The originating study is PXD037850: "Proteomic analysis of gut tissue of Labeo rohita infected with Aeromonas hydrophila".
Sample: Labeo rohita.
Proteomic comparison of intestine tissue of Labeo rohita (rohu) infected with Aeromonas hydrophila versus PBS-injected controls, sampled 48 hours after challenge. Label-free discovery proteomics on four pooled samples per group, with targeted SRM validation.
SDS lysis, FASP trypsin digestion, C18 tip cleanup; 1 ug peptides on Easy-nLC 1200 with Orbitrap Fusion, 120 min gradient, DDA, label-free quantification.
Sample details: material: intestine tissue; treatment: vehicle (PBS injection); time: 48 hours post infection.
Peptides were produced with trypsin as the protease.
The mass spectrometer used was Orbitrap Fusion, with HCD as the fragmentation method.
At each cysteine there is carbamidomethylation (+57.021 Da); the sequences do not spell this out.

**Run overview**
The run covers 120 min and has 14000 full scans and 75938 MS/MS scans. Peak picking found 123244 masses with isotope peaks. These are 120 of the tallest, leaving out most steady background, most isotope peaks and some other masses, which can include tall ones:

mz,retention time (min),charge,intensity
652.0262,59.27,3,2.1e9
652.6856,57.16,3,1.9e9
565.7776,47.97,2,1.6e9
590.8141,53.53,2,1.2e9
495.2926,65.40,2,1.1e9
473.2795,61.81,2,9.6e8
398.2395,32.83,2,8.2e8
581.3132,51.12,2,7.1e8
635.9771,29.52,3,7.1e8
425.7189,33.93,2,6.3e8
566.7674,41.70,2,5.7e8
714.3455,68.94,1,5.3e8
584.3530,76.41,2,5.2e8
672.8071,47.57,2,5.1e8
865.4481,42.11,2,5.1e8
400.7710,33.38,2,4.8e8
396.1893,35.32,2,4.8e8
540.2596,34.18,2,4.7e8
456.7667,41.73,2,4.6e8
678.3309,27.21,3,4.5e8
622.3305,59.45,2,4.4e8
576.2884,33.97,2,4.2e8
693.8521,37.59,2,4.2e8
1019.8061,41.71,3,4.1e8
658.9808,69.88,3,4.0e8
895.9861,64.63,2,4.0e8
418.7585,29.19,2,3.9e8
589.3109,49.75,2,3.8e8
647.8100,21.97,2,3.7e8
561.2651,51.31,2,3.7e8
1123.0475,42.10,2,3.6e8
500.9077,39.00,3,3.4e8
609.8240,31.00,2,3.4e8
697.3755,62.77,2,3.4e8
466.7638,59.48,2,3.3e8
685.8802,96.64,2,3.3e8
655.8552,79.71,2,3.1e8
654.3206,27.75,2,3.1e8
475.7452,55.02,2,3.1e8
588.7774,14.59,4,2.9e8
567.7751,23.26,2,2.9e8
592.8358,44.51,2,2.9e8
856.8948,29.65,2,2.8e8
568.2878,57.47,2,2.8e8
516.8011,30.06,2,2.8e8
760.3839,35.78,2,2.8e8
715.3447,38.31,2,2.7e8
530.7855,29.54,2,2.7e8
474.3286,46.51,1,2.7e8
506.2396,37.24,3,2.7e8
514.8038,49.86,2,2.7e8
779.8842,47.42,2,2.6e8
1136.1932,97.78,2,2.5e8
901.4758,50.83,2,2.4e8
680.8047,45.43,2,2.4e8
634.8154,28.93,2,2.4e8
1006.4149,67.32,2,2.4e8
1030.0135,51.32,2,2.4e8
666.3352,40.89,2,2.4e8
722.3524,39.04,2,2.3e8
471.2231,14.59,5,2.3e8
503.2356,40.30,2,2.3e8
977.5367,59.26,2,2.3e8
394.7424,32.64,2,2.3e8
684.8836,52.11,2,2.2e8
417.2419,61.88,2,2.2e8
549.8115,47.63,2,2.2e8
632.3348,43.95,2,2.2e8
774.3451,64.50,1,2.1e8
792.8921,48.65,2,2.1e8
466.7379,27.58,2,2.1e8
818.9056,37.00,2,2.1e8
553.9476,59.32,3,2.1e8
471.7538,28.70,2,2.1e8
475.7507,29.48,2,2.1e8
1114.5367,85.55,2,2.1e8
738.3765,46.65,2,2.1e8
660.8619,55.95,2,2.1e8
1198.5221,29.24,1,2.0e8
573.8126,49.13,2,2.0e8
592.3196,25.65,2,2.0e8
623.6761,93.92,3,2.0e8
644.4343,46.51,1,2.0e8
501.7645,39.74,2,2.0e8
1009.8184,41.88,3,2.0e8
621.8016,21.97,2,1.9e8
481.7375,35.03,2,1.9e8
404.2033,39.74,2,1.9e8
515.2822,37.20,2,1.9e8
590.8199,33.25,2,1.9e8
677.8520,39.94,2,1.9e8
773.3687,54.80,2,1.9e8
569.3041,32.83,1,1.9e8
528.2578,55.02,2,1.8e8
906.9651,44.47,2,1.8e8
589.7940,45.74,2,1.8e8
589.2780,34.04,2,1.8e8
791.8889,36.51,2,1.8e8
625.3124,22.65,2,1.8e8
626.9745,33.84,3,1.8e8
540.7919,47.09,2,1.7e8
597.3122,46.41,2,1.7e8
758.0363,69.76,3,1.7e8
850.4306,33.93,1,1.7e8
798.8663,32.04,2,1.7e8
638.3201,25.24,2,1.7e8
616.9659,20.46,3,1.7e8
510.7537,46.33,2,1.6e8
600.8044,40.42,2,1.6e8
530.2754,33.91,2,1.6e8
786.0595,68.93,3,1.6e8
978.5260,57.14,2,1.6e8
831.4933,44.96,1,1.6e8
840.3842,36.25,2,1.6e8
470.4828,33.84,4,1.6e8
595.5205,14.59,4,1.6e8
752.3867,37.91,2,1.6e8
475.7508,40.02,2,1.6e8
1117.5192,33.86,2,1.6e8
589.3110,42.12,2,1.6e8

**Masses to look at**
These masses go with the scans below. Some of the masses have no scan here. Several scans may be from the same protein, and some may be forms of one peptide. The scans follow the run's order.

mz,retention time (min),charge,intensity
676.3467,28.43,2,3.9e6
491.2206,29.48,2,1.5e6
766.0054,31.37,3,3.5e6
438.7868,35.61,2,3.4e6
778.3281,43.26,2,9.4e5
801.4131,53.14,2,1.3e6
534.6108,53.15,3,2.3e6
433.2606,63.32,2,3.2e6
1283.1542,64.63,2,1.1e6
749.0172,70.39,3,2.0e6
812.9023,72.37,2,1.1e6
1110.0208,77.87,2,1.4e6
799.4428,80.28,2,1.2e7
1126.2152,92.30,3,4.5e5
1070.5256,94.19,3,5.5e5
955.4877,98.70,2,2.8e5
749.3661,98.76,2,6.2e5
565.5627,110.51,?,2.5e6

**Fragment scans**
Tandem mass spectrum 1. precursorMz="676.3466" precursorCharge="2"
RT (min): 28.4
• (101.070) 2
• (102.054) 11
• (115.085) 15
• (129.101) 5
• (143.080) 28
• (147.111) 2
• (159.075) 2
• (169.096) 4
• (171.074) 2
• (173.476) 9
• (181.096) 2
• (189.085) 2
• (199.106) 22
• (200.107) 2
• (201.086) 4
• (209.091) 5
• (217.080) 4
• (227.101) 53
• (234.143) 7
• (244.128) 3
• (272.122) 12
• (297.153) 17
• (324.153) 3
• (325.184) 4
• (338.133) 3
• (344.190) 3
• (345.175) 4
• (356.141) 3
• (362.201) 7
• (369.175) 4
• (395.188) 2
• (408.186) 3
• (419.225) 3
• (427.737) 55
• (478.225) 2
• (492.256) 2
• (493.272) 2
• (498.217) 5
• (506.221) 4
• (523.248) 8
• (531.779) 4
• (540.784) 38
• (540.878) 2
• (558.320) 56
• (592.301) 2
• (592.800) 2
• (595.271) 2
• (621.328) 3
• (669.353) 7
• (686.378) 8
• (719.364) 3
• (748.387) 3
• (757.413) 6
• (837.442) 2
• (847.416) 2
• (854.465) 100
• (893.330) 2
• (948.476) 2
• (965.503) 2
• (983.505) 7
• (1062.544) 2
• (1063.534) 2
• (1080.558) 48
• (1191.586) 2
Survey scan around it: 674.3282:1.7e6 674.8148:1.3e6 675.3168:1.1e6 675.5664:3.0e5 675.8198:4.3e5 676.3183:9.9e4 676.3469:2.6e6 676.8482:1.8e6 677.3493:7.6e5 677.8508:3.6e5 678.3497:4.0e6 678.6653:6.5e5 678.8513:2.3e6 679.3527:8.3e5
Peak identities: 147.111 -> y1 +K, 234.143 -> y2 +S, 362.201 -> y3 +Q, 558.320 -> y5 +PV, 686.378 -> y6 +Q, 757.413 -> y7 +A, 854.465 -> y8 +P, 427.737 -> y8 2+, 983.505 -> y9 +E, 492.256 -> y9 2+, 1080.558 -> y10 +P, 540.784 -> y10 2+, 143.080 -> b2 +AA, 272.122 -> b3 +E, 369.175 -> b4 +P, 498.217 -> b5 +E, 595.271 -> b6 +P, 129.101 -> y1-H2O, 344.190 -> y3-H2O, 345.175 -> y3-NH3, 669.353 -> y6-NH3, 837.442 -> y8-NH3, 419.225 -> y8-NH3 2+, 965.503 -> y9-H2O, 1062.544 -> y10-H2O, 1063.534 -> y10-NH3, 531.779 -> y10-H2O 2+, 1191.586 -> y11-H2O, 115.085 -> a2, 244.128 -> a3, 169.096 -> int PA, 199.106 -> int EP-CO, 201.086 -> int AE, 209.091 -> int EP-H2O, 227.101 -> int EP, 297.153 -> int PAQ, 324.153 -> int PEP, 325.184 -> int QPV, 338.133 -> int EPE-H2O, 356.141 -> int EPE, 395.188 -> int PEPA, 493.272 -> int PAQPV, 523.248 -> int PEPAQ, 621.328 -> int PAQPVQ, 101.070 -> immonium Q, 102.054 -> immonium E
Candidates, best first:
- AAEPEPAQPVQSK [99%]
Source protein: Eukaryotic translation initiation factor 3 subunit G (EIF3G, A0A498L7T5)

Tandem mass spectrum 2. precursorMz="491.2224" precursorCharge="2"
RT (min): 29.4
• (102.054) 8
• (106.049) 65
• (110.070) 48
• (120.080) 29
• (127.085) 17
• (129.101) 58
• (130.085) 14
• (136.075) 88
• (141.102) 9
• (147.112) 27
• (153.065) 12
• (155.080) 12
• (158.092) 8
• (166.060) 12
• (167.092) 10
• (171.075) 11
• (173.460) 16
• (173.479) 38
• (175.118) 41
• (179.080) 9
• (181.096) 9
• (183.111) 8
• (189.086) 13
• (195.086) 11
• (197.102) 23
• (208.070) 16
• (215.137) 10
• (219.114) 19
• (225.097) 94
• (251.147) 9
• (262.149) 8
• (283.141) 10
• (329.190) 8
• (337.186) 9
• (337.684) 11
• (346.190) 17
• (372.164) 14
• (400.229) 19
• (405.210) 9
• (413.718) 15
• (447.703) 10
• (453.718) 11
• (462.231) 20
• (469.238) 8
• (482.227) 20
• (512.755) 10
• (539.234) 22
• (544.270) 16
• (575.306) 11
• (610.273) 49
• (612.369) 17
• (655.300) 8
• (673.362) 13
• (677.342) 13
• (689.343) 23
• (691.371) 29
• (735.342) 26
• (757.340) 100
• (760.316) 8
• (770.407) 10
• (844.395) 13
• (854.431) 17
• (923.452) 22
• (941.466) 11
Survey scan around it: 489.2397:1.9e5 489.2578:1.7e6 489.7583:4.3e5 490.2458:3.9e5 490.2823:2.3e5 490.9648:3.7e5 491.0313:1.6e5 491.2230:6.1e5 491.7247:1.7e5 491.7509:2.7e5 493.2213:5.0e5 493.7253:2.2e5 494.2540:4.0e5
Peak identities: 175.118 -> y1 +R, 539.234 -> y4 +GFC, 610.273 -> y5 +A, 757.340 -> y6 +F, 447.703 -> y7 2+ +H, 225.097 -> b2 +SH, 372.164 -> b3 +F, 158.092 -> y1-NH3, 197.102 -> a2, 110.070 -> immonium H, 120.080 -> immonium F
Candidates, best first:
- SHFAGFCR [99%]
Source protein: N-acetyl-D-glucosamine kinase (H4Q32_001197, A0ABQ8MJ84)

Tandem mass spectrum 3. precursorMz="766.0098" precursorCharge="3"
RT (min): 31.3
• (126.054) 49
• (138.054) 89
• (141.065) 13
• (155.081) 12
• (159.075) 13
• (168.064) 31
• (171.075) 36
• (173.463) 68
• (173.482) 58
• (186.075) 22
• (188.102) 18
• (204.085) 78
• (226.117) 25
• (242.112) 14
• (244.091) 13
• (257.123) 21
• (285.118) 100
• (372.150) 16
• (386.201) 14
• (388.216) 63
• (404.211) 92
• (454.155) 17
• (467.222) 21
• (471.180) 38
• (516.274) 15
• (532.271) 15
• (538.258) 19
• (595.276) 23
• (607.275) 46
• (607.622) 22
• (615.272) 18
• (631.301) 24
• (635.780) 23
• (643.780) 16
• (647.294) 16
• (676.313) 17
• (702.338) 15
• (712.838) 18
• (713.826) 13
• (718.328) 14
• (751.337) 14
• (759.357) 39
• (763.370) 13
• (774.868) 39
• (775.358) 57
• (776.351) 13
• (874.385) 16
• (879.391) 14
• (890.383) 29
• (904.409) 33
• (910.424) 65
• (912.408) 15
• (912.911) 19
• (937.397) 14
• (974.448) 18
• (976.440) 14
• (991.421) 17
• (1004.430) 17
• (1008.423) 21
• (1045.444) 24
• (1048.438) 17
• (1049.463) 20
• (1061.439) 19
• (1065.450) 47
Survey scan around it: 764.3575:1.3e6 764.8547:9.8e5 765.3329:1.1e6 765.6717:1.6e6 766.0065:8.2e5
Peak identities: none made
Candidates, best first: not identified

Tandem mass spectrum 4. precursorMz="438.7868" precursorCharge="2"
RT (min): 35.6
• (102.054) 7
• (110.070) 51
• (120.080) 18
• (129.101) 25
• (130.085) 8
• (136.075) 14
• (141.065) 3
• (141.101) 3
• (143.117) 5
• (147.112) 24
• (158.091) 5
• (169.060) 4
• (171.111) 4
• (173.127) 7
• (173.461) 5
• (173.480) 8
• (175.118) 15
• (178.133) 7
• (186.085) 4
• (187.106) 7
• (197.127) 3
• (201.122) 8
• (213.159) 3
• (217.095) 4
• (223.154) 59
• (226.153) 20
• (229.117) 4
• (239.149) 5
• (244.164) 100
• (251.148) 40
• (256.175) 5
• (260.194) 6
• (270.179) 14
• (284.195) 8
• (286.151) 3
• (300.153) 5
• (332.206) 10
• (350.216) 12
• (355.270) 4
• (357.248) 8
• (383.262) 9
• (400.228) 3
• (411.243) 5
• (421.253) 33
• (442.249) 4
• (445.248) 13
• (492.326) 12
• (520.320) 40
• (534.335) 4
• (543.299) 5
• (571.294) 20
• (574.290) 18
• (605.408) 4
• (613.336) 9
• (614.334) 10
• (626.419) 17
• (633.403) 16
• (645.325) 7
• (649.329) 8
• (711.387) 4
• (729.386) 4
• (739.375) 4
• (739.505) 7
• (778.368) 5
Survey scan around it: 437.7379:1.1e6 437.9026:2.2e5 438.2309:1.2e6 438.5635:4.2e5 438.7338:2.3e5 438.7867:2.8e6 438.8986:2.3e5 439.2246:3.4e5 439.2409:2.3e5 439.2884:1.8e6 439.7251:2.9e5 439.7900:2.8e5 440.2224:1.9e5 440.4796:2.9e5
Peak identities: 147.112 -> y1 +K, 244.164 -> y2 +P, 357.248 -> y3 +L, 626.419 -> y6 +VAV, 739.505 -> y7 +I, 251.148 -> b2 +HI, 350.216 -> b3 +V, 421.253 -> b4 +A, 520.320 -> b5 +V, 633.403 -> b6 +L, 129.101 -> y1-H2O, 130.085 -> y1-NH3, 226.153 -> y2-H2O, 332.206 -> b3-H2O, 223.154 -> a2, 492.326 -> a5, 605.408 -> a6, 143.117 -> int VA-CO, 171.111 -> int VA, 213.159 -> int IV, 270.179 -> int VAV, 284.195 -> int IVA, 383.262 -> int IVAV, 110.070 -> immonium H
Candidates, best first:
- HIVAVLPK [99%]
Source protein: N-acetyl-D-glucosamine kinase (H4Q32_001197, A0ABQ8MJ84)

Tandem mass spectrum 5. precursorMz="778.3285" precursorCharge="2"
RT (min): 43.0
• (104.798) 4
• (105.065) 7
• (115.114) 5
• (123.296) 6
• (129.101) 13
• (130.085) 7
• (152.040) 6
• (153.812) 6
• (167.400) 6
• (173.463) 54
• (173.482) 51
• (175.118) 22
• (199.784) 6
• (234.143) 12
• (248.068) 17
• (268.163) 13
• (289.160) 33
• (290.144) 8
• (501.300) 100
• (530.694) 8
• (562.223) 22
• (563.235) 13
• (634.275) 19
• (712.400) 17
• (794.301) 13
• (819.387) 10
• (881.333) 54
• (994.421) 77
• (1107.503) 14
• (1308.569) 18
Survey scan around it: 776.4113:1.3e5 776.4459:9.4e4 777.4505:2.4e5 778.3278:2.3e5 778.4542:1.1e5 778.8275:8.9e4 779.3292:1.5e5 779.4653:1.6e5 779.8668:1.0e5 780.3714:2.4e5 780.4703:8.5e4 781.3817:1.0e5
Peak identities: 175.118 -> y1 +R, 290.144 -> y2 +D, 563.235 -> y5 +GSE, 634.275 -> y6 +A, 794.301 -> y7 +C, 881.333 -> y8 +S, 994.421 -> y9 +L, 1107.503 -> y10 +I, 1308.569 -> y12 +SN, 248.068 -> b2 +SC, 562.223 -> b5 +SNI
Candidates, best first:
- SCSNILSCAGSEDR [99%]
Source protein: Urokinase plasminogen activator surface receptor-like protein (ROHU_023969, A0A498MKX1)

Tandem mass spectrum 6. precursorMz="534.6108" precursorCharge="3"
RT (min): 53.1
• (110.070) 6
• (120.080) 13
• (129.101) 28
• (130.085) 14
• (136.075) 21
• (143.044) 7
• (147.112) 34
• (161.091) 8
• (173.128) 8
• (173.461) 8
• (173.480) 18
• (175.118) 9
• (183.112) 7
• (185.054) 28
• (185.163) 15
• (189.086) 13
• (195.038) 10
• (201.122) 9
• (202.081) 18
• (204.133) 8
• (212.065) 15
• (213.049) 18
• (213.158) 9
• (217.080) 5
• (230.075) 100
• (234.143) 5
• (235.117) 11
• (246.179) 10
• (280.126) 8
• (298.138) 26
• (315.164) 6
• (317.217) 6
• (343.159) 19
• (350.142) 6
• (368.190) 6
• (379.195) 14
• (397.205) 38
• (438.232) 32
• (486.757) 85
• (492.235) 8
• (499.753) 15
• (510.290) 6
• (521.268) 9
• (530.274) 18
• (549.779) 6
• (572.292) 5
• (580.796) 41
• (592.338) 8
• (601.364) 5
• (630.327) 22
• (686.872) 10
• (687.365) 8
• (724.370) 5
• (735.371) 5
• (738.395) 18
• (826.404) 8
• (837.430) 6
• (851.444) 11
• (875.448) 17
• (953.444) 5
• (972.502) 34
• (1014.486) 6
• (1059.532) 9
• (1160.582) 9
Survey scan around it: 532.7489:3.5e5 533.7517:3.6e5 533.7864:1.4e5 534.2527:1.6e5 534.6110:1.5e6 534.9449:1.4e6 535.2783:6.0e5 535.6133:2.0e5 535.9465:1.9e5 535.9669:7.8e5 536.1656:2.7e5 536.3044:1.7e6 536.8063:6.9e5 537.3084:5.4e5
Peak identities: 147.112 -> y1 +K, 246.179 -> y2 +V, 510.290 -> y4 +TY, 738.395 -> y6 +DI, 875.448 -> y7 +H, 438.232 -> y7 2+, 972.502 -> y8 +P, 486.757 -> y8 2+, 1059.532 -> y9 +S, 530.274 -> y9 2+, 1160.582 -> y10 +T, 580.796 -> y10 2+, 630.327 -> y11 2+ +V, 686.872 -> y12 2+ +L, 230.075 -> b2 +DN, 343.159 -> b3 +L, 129.101 -> y1-H2O, 130.085 -> y1-NH3, 521.268 -> y9-H2O 2+, 212.065 -> b2-H2O, 213.049 -> b2-NH3, 202.081 -> a2, 315.164 -> a3, 161.091 -> int TS-CO, 173.128 -> int VT-CO, 183.112 -> int VT-H2O, 185.163 -> int LV-CO, 189.086 -> int TS, 201.122 -> int VT, 213.158 -> int LV, 235.117 -> int PH, 350.142 -> int PHD, 110.070 -> immonium H, 136.075 -> immonium Y
Candidates, best first:
- DNLVTSPHDITYVK [99%]
Source protein: N-acetyl-D-glucosamine kinase (H4Q32_001197, A0ABQ8MJ84)

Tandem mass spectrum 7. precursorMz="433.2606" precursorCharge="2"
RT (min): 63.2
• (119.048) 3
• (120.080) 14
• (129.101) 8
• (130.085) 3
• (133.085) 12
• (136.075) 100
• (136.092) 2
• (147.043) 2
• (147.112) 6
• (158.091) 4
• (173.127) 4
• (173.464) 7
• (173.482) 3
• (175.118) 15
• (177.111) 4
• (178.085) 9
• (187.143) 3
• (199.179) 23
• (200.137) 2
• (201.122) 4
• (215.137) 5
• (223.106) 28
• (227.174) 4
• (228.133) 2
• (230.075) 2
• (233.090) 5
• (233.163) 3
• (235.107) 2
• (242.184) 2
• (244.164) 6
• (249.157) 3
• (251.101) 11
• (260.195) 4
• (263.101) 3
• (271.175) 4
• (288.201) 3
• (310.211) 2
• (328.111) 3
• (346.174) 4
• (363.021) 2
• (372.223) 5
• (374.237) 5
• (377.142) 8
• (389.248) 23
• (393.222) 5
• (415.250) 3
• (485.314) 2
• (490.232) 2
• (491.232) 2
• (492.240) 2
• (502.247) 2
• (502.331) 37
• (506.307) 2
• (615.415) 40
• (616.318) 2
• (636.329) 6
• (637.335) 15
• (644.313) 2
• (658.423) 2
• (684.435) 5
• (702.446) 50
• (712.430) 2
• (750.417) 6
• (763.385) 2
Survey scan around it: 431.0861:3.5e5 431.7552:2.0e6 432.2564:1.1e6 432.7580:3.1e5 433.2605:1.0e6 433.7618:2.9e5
Peak identities: 175.118 -> y1 +R, 288.201 -> y2 +L, 389.248 -> y3 +T, 502.331 -> y4 +L, 615.415 -> y5 +L, 702.446 -> y6 +S, 251.101 -> b2 +YS, 158.091 -> y1-NH3, 271.175 -> y2-NH3, 372.223 -> y3-NH3, 684.435 -> y6-H2O, 233.090 -> b2-H2O, 346.174 -> b3-H2O, 223.106 -> a2, 173.127 -> int SL-CO, 187.143 -> int LT-CO, 199.179 -> int LL-CO, 201.122 -> int SL, 215.137 -> int LT, 227.174 -> int LL, 415.250 -> int SLLT, 136.075 -> immonium Y
Candidates, best first:
- YSLLTLR [98%]
Source protein: N-acetyl-D-glucosamine kinase (H4Q32_001197, A0ABQ8MJ84)

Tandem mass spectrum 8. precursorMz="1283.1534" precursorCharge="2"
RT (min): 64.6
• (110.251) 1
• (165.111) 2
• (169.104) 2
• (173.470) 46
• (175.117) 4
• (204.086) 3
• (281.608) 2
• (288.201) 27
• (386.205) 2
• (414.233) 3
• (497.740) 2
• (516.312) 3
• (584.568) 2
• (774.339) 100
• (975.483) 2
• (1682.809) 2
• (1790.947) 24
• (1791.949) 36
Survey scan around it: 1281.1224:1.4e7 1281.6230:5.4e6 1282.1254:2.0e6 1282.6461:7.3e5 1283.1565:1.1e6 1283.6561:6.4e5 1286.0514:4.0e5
Peak identities: 175.117 -> y1 +R, 288.201 -> y2 +I
Candidates, best first:
- VDTIAPDESFSMLESGRVNTKIR [30%]

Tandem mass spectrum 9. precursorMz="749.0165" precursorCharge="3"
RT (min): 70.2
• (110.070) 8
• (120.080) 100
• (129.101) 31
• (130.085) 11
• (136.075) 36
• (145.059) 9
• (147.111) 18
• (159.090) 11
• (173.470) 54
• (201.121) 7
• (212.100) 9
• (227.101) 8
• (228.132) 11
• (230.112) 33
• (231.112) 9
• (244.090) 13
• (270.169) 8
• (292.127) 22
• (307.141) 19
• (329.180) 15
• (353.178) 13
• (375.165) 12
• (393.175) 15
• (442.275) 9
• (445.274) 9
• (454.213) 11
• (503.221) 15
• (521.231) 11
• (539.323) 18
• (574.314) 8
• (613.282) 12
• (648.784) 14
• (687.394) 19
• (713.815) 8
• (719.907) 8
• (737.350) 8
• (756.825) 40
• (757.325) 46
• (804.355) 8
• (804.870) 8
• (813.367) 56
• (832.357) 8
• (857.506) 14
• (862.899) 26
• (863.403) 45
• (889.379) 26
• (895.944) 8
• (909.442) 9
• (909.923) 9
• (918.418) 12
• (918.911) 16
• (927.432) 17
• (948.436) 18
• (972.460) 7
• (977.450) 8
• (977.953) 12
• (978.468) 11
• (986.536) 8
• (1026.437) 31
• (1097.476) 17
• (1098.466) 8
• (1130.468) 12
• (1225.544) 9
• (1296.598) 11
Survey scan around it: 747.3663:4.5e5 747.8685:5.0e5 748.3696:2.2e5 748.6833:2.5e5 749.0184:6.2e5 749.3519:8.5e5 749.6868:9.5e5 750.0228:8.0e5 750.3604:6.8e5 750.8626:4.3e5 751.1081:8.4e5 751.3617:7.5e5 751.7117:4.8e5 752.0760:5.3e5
Peak identities: 147.111 -> y1 +K, 307.141 -> y2 +C, 454.213 -> y3 +F, 832.357 -> y6 +YSQ, 889.379 -> y7 +G, 1026.437 -> y8 +H, 1097.476 -> y9 +A, 1225.544 -> y10 +Q, 648.784 -> y11 2+ +A, 756.825 -> y13 2+ +SE, 813.367 -> y14 2+ +L, 862.899 -> y15 2+ +V, 977.450 -> y17 2+ +TQ, 145.059 -> b2 +SG, 292.127 -> b3 +F, 393.175 -> b4 +T, 521.231 -> b5 +Q, 129.101 -> y1-H2O, 130.085 -> y1-NH3, 804.355 -> y14-H2O 2+, 918.418 -> y16-NH3 2+, 375.165 -> b4-H2O, 503.221 -> b5-H2O, 201.121 -> int LS, 212.100 -> int TQ-H2O, 228.132 -> int QV, 230.112 -> int TQ, 329.180 -> int TQV, 110.070 -> immonium H, 120.080 -> immonium F, 136.075 -> immonium Y, 757.325 -> y13 2+ 13C, 863.403 -> y15 2+ 13C, 977.953 -> y17 2+ 13C
Candidates, best first:
- SGFTQVLSEAQAHGYSQFCK [99%]
Source protein: N-acetyl-D-glucosamine kinase (H4Q32_001197, A0ABQ8MJ84)

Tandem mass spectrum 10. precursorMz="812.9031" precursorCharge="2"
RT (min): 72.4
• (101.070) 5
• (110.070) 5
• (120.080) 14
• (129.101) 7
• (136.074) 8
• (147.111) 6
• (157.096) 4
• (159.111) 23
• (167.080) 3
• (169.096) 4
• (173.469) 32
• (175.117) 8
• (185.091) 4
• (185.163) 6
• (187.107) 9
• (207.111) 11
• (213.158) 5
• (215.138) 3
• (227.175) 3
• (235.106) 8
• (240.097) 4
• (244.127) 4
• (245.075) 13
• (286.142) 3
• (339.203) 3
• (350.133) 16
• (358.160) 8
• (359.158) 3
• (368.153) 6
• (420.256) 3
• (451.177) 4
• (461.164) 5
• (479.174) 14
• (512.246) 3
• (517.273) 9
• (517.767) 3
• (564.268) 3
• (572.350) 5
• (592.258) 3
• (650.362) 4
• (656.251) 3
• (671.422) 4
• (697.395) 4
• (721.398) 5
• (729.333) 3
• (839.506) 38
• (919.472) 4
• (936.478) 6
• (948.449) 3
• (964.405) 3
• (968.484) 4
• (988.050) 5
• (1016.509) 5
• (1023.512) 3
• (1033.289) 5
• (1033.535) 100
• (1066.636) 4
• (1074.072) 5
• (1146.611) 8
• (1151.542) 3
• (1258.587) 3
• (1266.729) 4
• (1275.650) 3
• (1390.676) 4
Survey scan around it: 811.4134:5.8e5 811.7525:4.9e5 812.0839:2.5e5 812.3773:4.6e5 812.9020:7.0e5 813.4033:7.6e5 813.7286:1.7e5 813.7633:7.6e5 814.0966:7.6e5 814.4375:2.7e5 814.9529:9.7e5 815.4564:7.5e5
Peak identities: 175.117 -> y1 +R, 650.362 -> y5, 721.398 -> y6 +A, 936.478 -> y8 +SQ, 1033.535 -> y9 +P, 517.273 -> y9 2+, 1146.611 -> y10 +L, 1275.650 -> y11 +E, 1390.676 -> y12 +D, 235.106 -> b2 +SF, 350.133 -> b3 +D, 479.174 -> b4 +E, 592.258 -> b5 +L, 919.472 -> y8-NH3, 1016.509 -> y9-NH3, 461.164 -> b4-H2O, 207.111 -> a2, 451.177 -> a4, 157.096 -> int PS-CO, 167.080 -> int PS-H2O, 185.091 -> int PS, 245.075 -> int DE, 358.160 -> int DEL, 512.246 -> int PSQAQ, 101.070 -> immonium Q, 120.080 -> immonium F, 136.074 -> immonium Y
Candidates, best first:
- SFDELPSQAQAYIR [99%]
Source protein: Adenylosuccinate synthetase (ROHU_012219, A0A498LF65)

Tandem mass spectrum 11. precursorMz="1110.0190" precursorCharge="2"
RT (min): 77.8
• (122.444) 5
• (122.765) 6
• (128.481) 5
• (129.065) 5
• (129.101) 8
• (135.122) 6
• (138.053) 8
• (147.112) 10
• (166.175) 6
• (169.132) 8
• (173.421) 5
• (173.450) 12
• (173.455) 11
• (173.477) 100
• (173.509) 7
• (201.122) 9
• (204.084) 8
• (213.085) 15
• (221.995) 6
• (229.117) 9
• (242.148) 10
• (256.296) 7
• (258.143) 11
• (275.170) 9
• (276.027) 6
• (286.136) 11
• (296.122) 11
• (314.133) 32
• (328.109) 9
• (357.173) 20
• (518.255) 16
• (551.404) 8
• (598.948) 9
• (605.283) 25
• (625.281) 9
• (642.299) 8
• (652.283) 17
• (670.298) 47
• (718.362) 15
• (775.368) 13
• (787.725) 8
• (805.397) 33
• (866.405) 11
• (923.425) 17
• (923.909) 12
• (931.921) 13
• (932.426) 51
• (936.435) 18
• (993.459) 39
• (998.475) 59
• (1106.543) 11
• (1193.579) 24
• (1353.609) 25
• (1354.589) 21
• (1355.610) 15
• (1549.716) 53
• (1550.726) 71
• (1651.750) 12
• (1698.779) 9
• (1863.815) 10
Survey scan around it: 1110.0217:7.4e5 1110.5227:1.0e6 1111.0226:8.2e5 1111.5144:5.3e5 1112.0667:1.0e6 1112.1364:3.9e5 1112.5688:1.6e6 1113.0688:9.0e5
Peak identities: 147.112 -> y1 +K, 275.170 -> y2 +Q, 518.255 -> y5 +GGE, 605.283 -> y6 +S, 718.362 -> y7 +L, 805.397 -> y8 +S, 936.435 -> y9 +M, 993.459 -> y10 +G, 1106.543 -> y11 +L, 1193.579 -> y12 +S, 1353.609 -> y13 +C, 1549.716 -> y15 +PV, 775.368 -> y15 2+, 931.921 -> y18 2+ +PDT, 129.065 -> b2 +AG, 242.148 -> b3 +L, 357.173 -> b4 +D, 670.298 -> b7 +PDT, 866.405 -> b9 +PV, 129.101 -> y1-H2O, 258.143 -> y2-NH3, 923.425 -> y18-NH3 2+, 652.283 -> b7-H2O, 642.299 -> a7, 201.122 -> int SL, 213.085 -> int DP, 229.117 -> int LD, 286.136 -> int GLD, 296.122 -> int PDT-H2O, 314.133 -> int PDT, 328.109 -> int DPD, 1550.726 -> y15 13C
Candidates, best first:
- AGLDPDTPVCSLGMSLSGGEQK [99%]
Source protein: N-acetyl-D-glucosamine kinase (H4Q32_001197, A0ABQ8MJ84)

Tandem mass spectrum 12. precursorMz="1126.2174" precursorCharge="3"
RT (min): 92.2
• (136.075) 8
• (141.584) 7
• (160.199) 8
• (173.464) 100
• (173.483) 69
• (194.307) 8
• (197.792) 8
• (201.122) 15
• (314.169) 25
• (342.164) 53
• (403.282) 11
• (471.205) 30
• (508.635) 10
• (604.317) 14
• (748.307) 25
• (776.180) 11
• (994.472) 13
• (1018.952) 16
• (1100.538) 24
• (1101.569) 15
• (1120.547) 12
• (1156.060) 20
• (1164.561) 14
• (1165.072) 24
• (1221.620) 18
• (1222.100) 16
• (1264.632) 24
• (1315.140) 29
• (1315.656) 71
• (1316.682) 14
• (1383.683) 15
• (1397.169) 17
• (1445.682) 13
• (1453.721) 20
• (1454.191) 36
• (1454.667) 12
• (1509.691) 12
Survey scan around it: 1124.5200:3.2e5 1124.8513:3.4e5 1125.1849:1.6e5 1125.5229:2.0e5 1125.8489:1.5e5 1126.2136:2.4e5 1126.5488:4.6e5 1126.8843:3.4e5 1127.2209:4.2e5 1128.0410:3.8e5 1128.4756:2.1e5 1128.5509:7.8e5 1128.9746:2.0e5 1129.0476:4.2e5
Peak identities: 1100.538 -> y20 2+, 1164.561 -> y21 2+ +Q, 1264.632 -> y23 2+ +SL, 1315.140 -> y24 2+ +T, 1453.721 -> y26 2+ +NY, 342.164 -> b3 +[Acetyl]-ADI, 471.205 -> b4 +E, 748.307 -> b6 +NY, 1156.060 -> y21-NH3 2+, 1509.691 -> y27-NH3 2+, 314.169 -> a3, 1120.547 -> precursor-NH3 3+, 136.075 -> immonium Y, 1165.072 -> y21 2+ 13C
Candidates, best first:
- [Acetyl]-ADIENYTSLQEFTEDISHSGNRPILTAQGK [60%]
Source protein: COP9 signalosome complex subunit 7a-like protein (ROHU_012599, A0A498LG70), if the peptide is right

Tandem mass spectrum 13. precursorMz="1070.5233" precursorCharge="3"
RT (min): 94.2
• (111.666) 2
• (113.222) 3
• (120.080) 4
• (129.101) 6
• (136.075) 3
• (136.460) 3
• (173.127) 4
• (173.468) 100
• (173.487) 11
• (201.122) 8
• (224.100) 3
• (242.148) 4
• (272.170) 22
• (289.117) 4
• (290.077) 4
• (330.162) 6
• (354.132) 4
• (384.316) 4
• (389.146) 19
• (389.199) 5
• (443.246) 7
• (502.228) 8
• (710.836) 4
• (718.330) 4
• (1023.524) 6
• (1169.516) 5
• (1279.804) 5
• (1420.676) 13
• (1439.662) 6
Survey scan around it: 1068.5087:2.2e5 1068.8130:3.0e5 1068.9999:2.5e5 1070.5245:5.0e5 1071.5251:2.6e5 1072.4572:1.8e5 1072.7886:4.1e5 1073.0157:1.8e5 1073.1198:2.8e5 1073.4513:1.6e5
Peak identities: none made
Candidates, best first: unidentified

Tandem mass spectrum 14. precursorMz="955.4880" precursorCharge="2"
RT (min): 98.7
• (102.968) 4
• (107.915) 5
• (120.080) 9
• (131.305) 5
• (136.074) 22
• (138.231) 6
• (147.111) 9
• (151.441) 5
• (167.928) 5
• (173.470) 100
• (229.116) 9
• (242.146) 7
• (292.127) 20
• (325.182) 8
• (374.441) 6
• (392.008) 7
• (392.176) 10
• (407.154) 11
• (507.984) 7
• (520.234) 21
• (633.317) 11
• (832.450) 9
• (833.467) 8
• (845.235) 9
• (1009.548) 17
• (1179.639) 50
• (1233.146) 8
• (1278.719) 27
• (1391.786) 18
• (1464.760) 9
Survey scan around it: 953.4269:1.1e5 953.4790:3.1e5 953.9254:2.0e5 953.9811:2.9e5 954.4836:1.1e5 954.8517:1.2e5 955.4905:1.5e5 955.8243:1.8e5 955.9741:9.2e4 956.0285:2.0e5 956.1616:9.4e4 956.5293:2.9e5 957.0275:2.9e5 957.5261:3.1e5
Peak identities: none made
Candidates, best first: not identified

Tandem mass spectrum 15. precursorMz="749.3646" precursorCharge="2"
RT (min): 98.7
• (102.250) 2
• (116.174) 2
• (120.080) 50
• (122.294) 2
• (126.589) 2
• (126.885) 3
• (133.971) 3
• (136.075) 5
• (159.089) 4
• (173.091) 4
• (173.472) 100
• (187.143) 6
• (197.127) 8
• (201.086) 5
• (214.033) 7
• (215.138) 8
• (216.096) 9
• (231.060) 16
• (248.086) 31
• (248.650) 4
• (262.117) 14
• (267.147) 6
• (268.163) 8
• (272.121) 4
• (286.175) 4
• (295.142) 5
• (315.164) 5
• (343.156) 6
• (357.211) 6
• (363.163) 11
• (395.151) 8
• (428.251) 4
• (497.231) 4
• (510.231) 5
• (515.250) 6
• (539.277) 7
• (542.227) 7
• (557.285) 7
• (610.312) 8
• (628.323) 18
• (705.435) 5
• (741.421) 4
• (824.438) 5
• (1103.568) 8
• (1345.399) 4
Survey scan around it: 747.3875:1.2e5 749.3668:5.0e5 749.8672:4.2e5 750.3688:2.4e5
Peak identities: 248.086 -> y2 +ND, 395.151 -> y3 +F, 542.227 -> y4 +F, 215.138 -> b2 +LT, 286.175 -> b3 +A, 357.211 -> b4 +A, 428.251 -> b5 +A, 557.285 -> b6 +E, 628.323 -> b7 +A, 741.421 -> b8 +I, 1103.568 -> b11 +TNF, 231.060 -> y2-NH3, 197.127 -> b2-H2O, 268.163 -> b3-H2O, 539.277 -> b6-H2O, 610.312 -> b7-H2O, 824.438 -> b9-H2O, 187.143 -> a2, 173.091 -> int TA, 201.086 -> int AE, 216.096 -> int TN, 262.117 -> int NF, 267.147 -> int FF-CO, 272.121 -> int AAE, 295.142 -> int FF, 315.164 -> int TAAA, 343.156 -> int AAAE, 363.163 -> int TNF, 510.231 -> int TNFF, 120.080 -> immonium F
Candidates, best first:
- LTAAAEAITNFFND [99%]
Source protein: Interferon-induced GTP-binding protein Mx2 (H4Q32_018436, A0ABQ8LFB1)

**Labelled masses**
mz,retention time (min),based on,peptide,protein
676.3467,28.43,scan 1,AAEPEPAQPVQSK,EIF3G
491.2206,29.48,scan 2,SHFAGFCR,N-acetyl-D-glucosamine kinase (A0ABQ8MJ84)
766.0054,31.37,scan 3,no label,-
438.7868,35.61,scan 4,HIVAVLPK,N-acetyl-D-glucosamine kinase (A0ABQ8MJ84)
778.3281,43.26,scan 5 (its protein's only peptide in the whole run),SCSNILSCAGSEDR,Urokinase plasminogen activator surface receptor-like protein (A0A498MKX1) (rests on one peptide)
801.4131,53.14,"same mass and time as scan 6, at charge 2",DNLVTSPHDITYVK,N-acetyl-D-glucosamine kinase (A0ABQ8MJ84)
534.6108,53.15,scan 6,DNLVTSPHDITYVK,N-acetyl-D-glucosamine kinase (A0ABQ8MJ84)
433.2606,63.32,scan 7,YSLLTLR,N-acetyl-D-glucosamine kinase (A0ABQ8MJ84)
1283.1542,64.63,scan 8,VDTIAPDESFSMLESGRVNTKIR (only a guess),-
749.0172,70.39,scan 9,SGFTQVLSEAQAHGYSQFCK,N-acetyl-D-glucosamine kinase (A0ABQ8MJ84)
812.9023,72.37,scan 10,SFDELPSQAQAYIR,Adenylosuccinate synthetase (A0A498LF65)
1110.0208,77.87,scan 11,AGLDPDTPVCSLGMSLSGGEQK,N-acetyl-D-glucosamine kinase (A0ABQ8MJ84)
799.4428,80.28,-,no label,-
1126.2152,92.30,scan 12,[Acetyl]-ADIENYTSLQEFTEDISHSGNRPILTAQGK (uncertain),"COP9 signalosome complex subunit 7a-like protein (A0A498LG70), if the peptide is right"
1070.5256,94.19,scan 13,no label,-
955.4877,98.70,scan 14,no label,-
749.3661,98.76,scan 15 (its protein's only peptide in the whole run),LTAAAEAITNFFND,Interferon-induced GTP-binding protein Mx2 (A0ABQ8LFB1) (rests on one peptide)
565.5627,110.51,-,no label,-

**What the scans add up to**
- Scans 2, 4, 6, 7, 9 and 11: 6 peptides of N-acetyl-D-glucosamine kinase (H4Q32_001197, A0ABQ8MJ84). These scans cover residues 60-81, 172-185, 211-218, 245-252 and 281-307 of its 344 residues.